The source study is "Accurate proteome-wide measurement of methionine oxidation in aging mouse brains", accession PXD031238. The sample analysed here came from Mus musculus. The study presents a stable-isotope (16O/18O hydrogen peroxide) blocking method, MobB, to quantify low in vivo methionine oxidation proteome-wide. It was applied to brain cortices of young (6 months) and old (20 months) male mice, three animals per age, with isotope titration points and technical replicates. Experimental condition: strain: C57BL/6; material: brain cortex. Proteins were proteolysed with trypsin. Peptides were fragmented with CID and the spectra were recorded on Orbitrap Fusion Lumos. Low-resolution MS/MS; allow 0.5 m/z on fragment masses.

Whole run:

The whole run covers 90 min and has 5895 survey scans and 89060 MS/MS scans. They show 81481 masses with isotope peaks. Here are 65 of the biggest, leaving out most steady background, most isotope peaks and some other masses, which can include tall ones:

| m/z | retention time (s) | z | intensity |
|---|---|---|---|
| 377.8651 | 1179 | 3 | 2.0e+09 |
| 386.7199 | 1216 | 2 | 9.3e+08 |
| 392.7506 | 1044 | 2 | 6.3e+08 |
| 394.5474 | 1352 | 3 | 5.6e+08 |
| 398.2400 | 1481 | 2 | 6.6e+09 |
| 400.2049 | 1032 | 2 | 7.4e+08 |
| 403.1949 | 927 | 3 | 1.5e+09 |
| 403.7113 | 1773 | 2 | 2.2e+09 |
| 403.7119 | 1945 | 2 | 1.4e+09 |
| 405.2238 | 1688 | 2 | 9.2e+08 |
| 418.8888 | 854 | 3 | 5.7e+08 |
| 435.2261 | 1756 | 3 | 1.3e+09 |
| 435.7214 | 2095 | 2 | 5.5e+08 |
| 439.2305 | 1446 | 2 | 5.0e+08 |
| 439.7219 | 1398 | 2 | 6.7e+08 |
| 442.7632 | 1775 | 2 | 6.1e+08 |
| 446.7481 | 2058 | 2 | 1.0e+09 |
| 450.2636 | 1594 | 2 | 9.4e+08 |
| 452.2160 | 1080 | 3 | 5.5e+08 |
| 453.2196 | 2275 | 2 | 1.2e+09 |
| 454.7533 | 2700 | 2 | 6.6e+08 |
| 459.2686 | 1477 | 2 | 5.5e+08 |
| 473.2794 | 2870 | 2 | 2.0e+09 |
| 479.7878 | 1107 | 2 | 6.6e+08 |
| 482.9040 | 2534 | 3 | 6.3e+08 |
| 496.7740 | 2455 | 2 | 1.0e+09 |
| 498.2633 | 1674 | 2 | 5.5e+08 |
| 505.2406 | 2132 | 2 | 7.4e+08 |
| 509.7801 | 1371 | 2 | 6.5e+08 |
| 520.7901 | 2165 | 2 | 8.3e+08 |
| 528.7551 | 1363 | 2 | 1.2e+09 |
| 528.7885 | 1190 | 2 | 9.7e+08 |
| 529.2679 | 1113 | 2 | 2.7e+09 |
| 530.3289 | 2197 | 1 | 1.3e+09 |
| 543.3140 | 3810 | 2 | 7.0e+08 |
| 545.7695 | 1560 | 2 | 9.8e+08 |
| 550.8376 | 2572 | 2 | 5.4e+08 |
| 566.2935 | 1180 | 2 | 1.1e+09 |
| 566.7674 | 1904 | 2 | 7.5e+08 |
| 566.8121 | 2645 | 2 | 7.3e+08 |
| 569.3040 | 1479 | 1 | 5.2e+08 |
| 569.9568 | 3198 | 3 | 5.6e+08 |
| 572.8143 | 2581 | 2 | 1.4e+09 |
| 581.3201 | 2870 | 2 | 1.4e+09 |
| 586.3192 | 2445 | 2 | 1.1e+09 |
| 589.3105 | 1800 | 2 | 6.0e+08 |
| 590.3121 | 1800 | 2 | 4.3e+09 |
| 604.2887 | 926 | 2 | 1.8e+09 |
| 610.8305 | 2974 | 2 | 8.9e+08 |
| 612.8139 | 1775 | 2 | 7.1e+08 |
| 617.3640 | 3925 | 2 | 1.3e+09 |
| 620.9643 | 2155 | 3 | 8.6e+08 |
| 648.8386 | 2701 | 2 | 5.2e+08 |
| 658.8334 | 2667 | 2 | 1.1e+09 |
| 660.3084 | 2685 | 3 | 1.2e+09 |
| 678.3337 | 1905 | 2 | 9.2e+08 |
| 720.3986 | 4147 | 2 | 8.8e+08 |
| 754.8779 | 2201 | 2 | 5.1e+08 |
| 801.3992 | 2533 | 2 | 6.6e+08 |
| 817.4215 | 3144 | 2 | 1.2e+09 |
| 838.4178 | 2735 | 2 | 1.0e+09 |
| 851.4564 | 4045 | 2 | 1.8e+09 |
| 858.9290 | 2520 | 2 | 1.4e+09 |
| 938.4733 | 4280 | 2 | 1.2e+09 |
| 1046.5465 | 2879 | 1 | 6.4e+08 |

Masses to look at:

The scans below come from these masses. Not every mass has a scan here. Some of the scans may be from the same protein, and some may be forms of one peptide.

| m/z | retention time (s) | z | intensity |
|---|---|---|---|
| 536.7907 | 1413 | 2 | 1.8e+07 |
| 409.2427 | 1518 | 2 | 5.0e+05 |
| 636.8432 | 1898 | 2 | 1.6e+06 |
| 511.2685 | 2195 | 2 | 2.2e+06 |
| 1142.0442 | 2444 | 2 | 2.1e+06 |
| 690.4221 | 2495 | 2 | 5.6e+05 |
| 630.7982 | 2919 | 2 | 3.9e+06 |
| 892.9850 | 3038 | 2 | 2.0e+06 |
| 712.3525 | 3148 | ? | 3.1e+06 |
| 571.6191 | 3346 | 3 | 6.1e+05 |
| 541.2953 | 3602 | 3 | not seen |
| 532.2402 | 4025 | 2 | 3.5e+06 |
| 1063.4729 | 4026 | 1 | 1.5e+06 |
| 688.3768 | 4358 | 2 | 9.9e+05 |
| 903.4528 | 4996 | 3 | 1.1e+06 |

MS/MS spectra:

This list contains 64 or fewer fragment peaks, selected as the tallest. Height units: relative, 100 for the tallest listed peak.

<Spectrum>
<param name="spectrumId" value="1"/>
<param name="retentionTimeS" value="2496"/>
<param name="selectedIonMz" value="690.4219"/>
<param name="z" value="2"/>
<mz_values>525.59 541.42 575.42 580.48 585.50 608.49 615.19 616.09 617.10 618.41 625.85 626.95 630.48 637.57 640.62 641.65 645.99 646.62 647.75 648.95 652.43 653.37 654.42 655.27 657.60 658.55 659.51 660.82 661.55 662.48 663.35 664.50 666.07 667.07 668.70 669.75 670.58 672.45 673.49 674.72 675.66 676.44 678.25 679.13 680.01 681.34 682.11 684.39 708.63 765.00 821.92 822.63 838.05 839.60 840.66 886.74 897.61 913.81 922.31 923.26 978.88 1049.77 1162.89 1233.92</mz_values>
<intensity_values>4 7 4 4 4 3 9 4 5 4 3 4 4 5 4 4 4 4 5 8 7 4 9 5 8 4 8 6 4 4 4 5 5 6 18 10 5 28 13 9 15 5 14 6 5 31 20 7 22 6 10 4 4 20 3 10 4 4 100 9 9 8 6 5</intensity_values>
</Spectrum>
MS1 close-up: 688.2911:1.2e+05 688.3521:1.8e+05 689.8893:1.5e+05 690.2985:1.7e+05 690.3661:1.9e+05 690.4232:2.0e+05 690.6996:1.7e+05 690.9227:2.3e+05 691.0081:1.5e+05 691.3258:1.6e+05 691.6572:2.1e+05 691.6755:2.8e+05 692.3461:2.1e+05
Sequence: RLQEALQPILAK
Probability: 0.90
Ion assignments: {"541.42": "y5+", "839.60": "b7+", "1049.77": "b9+", "1162.89": "b10+", "1233.92": "b11+", "580.48": "b5-H2O+", "822.63": "b7-NH3+", "681.34": "p-H2O++", "840.66": "b7+ M+1"}

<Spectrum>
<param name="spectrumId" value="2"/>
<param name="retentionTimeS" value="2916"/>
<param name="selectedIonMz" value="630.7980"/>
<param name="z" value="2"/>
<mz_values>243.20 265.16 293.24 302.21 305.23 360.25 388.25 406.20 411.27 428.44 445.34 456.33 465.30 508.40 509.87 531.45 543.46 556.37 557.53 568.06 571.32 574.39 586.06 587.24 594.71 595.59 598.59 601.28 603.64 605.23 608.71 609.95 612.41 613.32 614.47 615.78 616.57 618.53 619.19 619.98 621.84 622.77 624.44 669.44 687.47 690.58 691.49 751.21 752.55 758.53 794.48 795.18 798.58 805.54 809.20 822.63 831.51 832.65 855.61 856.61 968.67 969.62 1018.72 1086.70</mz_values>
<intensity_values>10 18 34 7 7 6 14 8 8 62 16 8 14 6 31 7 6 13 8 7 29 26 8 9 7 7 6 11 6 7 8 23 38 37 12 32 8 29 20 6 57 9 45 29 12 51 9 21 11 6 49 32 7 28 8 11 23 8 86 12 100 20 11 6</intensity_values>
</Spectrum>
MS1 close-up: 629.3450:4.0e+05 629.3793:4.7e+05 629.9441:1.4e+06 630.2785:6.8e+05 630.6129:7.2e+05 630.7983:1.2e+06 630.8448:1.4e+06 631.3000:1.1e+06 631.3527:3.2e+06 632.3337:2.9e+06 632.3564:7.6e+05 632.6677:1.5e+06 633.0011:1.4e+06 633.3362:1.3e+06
Sequence: YEYDPSFAIR
Probability: 0.90
Ion assignments: {"690.58": "y6+", "805.54": "y7+", "968.67": "y8+", "293.24": "b2+", "456.33": "b3+", "571.32": "b4+", "1086.70": "b9+", "265.16": "a2+", "428.44": "a3+", "543.46": "a4+", "621.84": "p-H2O++", "691.49": "y6+ M+1", "969.62": "y8+ M+1"}

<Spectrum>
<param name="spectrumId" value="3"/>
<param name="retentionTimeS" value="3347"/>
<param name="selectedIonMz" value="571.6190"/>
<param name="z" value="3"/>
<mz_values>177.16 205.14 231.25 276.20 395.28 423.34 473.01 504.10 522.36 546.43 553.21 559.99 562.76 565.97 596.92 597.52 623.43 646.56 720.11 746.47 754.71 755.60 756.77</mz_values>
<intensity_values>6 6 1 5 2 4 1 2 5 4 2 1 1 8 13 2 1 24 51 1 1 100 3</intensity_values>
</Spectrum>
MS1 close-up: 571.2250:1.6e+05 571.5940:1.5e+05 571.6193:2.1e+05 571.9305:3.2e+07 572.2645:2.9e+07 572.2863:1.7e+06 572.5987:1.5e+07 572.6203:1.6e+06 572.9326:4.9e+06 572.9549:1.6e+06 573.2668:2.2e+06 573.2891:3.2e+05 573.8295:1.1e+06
Sequence: EEM[Oxidation]ELTLVGLQYSGK
Probability: 0.60
Ion assignments: {"755.60": "b13++"}

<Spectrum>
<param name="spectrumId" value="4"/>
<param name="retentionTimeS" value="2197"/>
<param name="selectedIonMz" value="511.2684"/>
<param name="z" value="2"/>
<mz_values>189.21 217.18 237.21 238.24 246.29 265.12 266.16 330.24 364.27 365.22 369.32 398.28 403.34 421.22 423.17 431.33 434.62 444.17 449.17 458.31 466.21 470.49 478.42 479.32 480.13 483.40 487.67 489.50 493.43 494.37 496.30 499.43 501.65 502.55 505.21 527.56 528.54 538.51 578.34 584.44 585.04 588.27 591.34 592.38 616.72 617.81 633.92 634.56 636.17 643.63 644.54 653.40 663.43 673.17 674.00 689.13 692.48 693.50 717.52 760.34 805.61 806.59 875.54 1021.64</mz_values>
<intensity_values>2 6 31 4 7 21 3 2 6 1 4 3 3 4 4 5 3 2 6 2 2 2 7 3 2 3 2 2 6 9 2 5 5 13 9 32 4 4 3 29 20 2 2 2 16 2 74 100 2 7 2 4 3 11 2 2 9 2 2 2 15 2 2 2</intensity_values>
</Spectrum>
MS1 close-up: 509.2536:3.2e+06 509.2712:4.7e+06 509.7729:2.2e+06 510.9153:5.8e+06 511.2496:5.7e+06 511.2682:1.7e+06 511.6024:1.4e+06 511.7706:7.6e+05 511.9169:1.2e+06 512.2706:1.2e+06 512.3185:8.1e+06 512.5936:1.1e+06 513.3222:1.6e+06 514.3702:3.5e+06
Sequence: SEINFGQVK
Probability: 0.90
Ion assignments: {"246.29": "y2+", "431.33": "y4+", "578.34": "y5+", "692.48": "y6+", "805.61": "y7+", "403.34": "y7++", "217.18": "b2+", "330.24": "b3+", "591.34": "b5+", "875.54": "b8+", "189.21": "a2+", "502.55": "p-H2O++", "693.50": "y6+ M+1", "806.59": "y7+ M+1"}

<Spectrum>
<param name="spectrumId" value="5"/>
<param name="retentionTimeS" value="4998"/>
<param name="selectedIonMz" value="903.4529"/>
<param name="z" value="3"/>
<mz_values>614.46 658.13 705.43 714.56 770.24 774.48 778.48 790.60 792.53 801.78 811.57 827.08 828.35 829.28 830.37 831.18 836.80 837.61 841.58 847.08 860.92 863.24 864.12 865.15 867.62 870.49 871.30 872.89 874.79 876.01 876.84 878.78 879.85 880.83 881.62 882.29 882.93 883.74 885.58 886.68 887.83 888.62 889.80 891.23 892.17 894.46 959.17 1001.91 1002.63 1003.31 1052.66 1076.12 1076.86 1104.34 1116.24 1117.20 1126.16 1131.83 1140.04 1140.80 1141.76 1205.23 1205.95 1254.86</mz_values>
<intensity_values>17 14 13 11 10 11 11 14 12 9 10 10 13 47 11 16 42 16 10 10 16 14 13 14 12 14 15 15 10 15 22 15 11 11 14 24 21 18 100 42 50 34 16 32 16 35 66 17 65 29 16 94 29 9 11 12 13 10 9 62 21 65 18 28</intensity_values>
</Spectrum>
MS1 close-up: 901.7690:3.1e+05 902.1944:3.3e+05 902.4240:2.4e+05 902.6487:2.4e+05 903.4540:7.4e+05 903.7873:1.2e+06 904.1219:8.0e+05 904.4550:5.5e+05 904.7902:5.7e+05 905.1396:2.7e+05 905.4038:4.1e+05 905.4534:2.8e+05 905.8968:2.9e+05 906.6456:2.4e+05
Sequence: KTLNPYFNESFSFEIPFEQIQK picked at isotope +2
Probability: 0.35
Ion assignments: {"792.53": "y6+", "1002.63": "y8+", "865.15": "y14++"}

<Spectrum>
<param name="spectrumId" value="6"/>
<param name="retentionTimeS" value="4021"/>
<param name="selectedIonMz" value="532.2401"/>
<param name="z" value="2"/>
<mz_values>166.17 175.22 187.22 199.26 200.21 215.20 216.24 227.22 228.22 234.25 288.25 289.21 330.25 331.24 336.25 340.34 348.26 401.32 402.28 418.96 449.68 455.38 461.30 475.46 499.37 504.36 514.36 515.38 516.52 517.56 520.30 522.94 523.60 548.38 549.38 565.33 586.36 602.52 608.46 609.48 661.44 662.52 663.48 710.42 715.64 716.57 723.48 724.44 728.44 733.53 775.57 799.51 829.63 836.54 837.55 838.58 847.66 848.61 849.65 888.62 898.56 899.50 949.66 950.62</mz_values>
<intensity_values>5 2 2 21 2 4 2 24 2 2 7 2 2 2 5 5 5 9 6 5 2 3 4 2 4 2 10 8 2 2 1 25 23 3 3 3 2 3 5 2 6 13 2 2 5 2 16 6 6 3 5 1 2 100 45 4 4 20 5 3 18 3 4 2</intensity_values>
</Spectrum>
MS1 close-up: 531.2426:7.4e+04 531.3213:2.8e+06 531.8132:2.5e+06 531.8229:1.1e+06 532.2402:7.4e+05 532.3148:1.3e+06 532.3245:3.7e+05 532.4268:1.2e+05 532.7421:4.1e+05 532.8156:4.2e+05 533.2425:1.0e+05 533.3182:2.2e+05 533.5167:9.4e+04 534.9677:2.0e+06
Sequence: DSQFSYAVF
Probability: 0.99
Ion assignments: {"166.17": "y1+", "336.25": "y3+", "499.37": "y4+", "733.53": "y6+", "565.33": "b5+", "728.44": "b6+", "898.56": "b8+", "461.30": "b4-NH3+", "548.38": "b5-NH3+", "710.42": "b6-H2O+", "523.60": "p-H2O++", "899.50": "b8+ M+1"}

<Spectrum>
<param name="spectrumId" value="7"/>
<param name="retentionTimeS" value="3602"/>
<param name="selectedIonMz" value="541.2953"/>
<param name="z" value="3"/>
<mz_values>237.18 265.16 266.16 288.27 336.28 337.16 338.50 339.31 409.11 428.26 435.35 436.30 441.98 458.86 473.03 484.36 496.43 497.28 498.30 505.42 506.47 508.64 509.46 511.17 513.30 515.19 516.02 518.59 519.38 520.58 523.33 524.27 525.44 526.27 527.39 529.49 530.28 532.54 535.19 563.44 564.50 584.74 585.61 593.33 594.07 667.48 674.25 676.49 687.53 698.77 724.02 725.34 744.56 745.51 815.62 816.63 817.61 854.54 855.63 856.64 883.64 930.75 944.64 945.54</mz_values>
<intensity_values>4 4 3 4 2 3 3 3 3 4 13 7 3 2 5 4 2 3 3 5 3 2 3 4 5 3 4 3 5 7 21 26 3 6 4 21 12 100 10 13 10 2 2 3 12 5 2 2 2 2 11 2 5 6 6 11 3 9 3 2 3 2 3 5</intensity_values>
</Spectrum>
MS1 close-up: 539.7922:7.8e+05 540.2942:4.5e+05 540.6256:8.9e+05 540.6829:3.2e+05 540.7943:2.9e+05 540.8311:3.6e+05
Sequence: EHPEALSCLLLQLR
Probability: 0.80
Ion assignments: {"288.27": "y2+", "529.49": "y4+", "945.54": "y8+", "336.28": "a3+"}

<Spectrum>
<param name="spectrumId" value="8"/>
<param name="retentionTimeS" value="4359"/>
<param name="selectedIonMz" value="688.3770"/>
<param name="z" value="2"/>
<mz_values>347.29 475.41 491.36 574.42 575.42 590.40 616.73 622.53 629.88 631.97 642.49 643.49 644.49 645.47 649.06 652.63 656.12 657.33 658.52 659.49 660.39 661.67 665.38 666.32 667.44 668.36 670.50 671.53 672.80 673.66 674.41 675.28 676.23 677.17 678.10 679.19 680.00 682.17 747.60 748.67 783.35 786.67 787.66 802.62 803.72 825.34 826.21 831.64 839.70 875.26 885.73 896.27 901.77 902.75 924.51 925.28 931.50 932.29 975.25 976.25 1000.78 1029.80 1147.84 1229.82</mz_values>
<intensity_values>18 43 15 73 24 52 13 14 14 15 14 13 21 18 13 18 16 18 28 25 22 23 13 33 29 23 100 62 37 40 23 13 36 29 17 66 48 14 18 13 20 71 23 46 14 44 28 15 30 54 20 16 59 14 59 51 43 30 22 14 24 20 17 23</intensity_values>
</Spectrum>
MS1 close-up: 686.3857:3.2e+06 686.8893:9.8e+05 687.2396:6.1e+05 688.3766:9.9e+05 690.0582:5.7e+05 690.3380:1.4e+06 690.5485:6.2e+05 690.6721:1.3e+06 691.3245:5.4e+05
Sequence: DLFDVVIVQAEK
Probability: 0.99
Ion assignments: {"347.29": "y3+", "475.41": "y4+", "574.42": "y5+", "786.67": "y7+", "885.73": "y8+", "1000.78": "y9+", "1147.84": "y10+", "491.36": "b4+", "590.40": "b5+", "802.62": "b7+", "901.77": "b8+", "1029.80": "b9+", "1229.82": "b11+", "679.19": "p-H2O++", "575.42": "y5+ M+1", "787.66": "y7+ M+1", "803.72": "b7+ M+1", "902.75": "b8+ M+1"}

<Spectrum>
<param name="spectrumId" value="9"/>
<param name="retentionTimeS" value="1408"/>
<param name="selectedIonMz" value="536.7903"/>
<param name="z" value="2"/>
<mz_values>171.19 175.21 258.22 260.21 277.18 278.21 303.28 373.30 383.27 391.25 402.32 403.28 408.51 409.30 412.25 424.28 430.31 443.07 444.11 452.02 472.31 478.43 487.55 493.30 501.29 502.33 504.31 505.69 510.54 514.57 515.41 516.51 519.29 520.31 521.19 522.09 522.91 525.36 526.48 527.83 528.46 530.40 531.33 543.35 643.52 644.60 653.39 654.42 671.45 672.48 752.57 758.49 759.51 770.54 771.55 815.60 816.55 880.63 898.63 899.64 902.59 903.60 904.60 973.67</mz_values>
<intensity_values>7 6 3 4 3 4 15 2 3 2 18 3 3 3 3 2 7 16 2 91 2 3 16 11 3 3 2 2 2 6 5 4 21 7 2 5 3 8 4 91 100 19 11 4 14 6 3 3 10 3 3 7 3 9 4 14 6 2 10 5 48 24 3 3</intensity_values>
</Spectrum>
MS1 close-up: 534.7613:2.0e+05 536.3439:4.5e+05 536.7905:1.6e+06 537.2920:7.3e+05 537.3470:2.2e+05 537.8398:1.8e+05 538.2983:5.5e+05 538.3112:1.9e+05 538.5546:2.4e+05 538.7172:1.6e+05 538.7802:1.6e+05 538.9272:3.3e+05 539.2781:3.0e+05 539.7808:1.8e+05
Sequence: VASGDLQVQR
Probability: 0.99
Ion assignments: {"175.21": "y1+", "303.28": "y2+", "402.32": "y3+", "530.40": "y4+", "643.52": "y5+", "758.49": "y6+", "815.60": "y7+", "902.59": "y8+", "452.02": "y8++", "973.67": "y9+", "487.55": "y9++", "171.19": "b2+", "258.22": "b3+", "430.31": "b5+", "543.35": "b6+", "671.45": "b7+", "770.54": "b8+", "898.63": "b9+", "443.07": "y8-H2O++", "412.25": "b5-H2O+", "525.36": "b6-H2O+", "653.39": "b7-H2O+", "752.57": "b8-H2O+", "880.63": "b9-H2O+", "527.83": "p-H2O++", "403.28": "y3+ M+1", "526.48": "b6-H2O+ M+1", "644.60": "y5+ M+1", "672.48": "b7+ M+1", "759.51": "y6+ M+1", "771.55": "b8+ M+1", "816.55": "y7+ M+1", "899.64": "b9+ M+1", "903.60": "y8+ M+1"}

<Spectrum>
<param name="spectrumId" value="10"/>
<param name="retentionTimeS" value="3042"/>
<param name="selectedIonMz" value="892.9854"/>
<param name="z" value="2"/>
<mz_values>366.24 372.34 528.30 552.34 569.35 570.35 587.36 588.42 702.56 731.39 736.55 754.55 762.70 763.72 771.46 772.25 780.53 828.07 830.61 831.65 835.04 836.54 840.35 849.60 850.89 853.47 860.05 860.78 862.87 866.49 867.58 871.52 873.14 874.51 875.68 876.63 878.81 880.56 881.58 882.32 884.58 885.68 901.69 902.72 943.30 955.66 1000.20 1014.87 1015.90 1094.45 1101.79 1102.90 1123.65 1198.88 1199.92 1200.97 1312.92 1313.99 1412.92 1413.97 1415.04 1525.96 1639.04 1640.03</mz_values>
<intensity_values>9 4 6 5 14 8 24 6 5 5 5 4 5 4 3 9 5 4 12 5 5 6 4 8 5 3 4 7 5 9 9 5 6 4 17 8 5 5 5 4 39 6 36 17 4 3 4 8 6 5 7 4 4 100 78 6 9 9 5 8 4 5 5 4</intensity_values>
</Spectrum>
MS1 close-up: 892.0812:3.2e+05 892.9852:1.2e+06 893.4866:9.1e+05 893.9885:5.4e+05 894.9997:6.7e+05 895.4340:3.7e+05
Sequence: IEETNPSLAQDTIIIK
Probability: 0.99
Ion assignments: {"702.56": "y6+", "830.61": "y7+", "901.69": "y8+", "1014.87": "y9+", "1101.79": "y10+", "1198.88": "y11+", "1312.92": "y12+", "1413.97": "y13+", "772.25": "y14++", "372.34": "b3+", "587.36": "b5+", "771.46": "b7+", "955.66": "b9+", "1412.92": "b13+", "1639.04": "b15+", "569.35": "b5-H2O+", "754.55": "b7-NH3+", "866.49": "b8-H2O+", "867.58": "b8-NH3+", "588.42": "b5+ M+1", "831.65": "y7+ M+1", "902.72": "y8+ M+1", "1015.90": "y9+ M+1", "1102.90": "y10+ M+1", "1199.92": "y11+ M+1", "1313.99": "y12+ M+1", "1415.04": "y13+ M+1", "1640.03": "b15+ M+1"}

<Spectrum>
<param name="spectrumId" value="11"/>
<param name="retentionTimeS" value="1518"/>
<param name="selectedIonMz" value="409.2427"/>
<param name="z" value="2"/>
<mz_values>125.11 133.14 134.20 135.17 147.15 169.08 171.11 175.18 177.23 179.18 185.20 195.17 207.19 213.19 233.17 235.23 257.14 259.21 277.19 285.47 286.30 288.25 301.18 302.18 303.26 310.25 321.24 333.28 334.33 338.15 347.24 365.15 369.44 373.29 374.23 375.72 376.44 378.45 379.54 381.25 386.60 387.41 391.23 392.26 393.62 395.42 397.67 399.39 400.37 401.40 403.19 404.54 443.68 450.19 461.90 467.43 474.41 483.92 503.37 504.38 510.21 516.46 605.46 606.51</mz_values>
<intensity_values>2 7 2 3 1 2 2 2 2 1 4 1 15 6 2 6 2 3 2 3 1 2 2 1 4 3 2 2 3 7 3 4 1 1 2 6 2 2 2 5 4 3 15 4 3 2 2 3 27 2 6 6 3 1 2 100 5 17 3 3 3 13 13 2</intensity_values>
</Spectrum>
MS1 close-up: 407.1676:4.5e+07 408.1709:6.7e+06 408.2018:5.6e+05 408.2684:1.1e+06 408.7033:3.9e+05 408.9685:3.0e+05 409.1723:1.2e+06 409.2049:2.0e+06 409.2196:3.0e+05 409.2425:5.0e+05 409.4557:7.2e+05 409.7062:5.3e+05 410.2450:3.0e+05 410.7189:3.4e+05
Sequence: IVTTDLR
Probability: 0.75
Ion assignments: {"288.25": "y2+", "403.19": "y3+", "605.46": "y5+", "213.19": "b2+", "185.20": "a2+", "400.37": "p-H2O++", "606.51": "y5+ M+1"}

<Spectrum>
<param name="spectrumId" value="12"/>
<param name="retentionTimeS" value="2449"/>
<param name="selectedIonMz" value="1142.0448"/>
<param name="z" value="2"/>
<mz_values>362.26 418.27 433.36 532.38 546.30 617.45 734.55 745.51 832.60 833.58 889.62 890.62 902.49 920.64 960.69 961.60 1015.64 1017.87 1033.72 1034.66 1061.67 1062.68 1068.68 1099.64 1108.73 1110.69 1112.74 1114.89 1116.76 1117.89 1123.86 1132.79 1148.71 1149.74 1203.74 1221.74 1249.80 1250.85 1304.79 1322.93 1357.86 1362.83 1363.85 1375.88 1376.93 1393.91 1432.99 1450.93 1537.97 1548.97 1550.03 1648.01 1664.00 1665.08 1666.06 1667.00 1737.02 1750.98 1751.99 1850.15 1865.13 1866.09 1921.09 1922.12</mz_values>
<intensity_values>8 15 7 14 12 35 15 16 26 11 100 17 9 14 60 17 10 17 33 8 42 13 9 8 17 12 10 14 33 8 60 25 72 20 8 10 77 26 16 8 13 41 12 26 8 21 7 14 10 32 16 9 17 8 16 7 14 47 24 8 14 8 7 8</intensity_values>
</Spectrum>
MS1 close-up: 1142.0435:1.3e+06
Sequence: M[Oxidation]VLAVSDGELTSTAGSQAQGEGR picked at isotope +3
Probability: 0.99
Ion assignments: {"418.27": "y4+", "546.30": "y5+", "617.45": "y6+", "745.51": "y7+", "832.60": "y8+", "889.62": "y9+", "960.69": "y10+", "1061.67": "y11+", "1148.71": "y12+", "1249.80": "y13+", "1362.83": "y14+", "1548.97": "y16+", "1750.98": "y18+", "1850.15": "y19+", "1921.09": "y20+", "1017.87": "y21++", "1132.79": "b11+", "1664.00": "b17+ or y17+", "833.58": "y8+ M+1", "961.60": "y10+ M+1", "1062.68": "y11+ M+1", "1149.74": "y12+ M+1", "1250.85": "y13+ M+1", "1363.85": "y14+ M+1", "1550.03": "y16+ M+1", "1751.99": "y18+ M+1", "1922.12": "y20+ M+1"}

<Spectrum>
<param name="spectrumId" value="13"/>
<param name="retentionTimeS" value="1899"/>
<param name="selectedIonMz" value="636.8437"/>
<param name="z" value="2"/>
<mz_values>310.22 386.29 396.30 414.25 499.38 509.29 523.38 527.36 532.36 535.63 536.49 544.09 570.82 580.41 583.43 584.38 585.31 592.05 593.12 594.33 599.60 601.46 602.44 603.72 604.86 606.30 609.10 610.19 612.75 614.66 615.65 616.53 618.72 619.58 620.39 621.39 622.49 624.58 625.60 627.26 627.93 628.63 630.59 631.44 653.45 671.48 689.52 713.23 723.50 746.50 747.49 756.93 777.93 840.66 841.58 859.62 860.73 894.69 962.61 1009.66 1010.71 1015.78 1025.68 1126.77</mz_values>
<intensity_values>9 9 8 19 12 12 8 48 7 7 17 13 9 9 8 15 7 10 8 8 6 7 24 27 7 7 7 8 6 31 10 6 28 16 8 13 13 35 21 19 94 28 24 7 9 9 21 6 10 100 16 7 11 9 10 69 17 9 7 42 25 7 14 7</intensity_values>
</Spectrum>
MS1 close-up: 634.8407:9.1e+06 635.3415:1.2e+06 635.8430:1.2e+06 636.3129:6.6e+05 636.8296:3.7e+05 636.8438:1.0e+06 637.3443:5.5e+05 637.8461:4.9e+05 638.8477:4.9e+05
Sequence: GEAGVLGSPSAVTK
Probability: 0.99
Ion assignments: {"602.44": "y6+", "689.52": "y7+", "746.50": "y8+", "859.62": "y9+", "1015.78": "y11+", "544.09": "y12++", "414.25": "b5+", "527.36": "b6+", "584.38": "b7+", "1025.68": "b12+", "1126.77": "b13+", "841.58": "y9-H2O+", "396.30": "b5-H2O+", "509.29": "b6-H2O+", "653.45": "b8-H2O+", "386.29": "a5+", "499.38": "a6+", "671.48": "b8+ or y7-H2O+", "627.93": "p-H2O++", "747.49": "y8+ M+1", "860.73": "y9+ M+1"}

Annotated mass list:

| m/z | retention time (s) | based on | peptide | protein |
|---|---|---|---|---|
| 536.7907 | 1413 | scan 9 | VASGDLQVQR | Igsf8 |
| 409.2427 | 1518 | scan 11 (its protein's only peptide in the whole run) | IVTTDLR (uncertain) | Furin, if the peptide is right (rests on one peptide) |
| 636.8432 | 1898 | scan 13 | GEAGVLGSPSAVTK | Myo9a |
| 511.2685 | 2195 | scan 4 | SEINFGQVK | Map4k3 |
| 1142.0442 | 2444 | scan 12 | M[Oxidation]VLAVSDGELTSTAGSQAQGEGR picked at isotope +3 | Rgs14 |
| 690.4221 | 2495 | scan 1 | RLQEALQPILAK | Rgs14 |
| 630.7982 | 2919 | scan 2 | YEYDPSFAIR | Nt5dc3 |
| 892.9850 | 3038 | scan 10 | IEETNPSLAQDTIIIK | Sacs |
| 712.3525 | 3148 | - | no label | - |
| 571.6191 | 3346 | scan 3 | EEM[Oxidation]ELTLVGLQYSGK (uncertain) | Arl8a (or a close relative), if the peptide is right |
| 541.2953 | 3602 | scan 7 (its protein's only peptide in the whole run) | EHPEALSCLLLQLR (uncertain) | Ints3, if the peptide is right (rests on one peptide) |
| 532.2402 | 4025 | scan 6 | DSQFSYAVF | Igsf8 |
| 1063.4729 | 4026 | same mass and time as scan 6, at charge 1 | DSQFSYAVF | Igsf8 |
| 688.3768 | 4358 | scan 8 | DLFDVVIVQAEK | Nt5dc3 |
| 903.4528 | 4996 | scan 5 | KTLNPYFNESFSFEIPFEQIQK picked at isotope +2 (only a guess) | - |

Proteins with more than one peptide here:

- Scans 1 and 12: 2 peptides of Regulator of G-protein signaling 14 (Rgs14, P97492). These scans cover residues 15-37 and 397-408 of its 547 residues.
- Scans 2 and 8: 2 peptides of 5'-nucleotidase domain-containing protein 3 (Nt5dc3, Q3UHB1). These scans cover residues 137-146 and 318-329 of its 546 residues.
- Scans 6 and 9: 2 peptides of Immunoglobulin superfamily member 8 (Igsf8, Q8R366). These scans cover residues 81-89 and 93-102 of its 611 residues.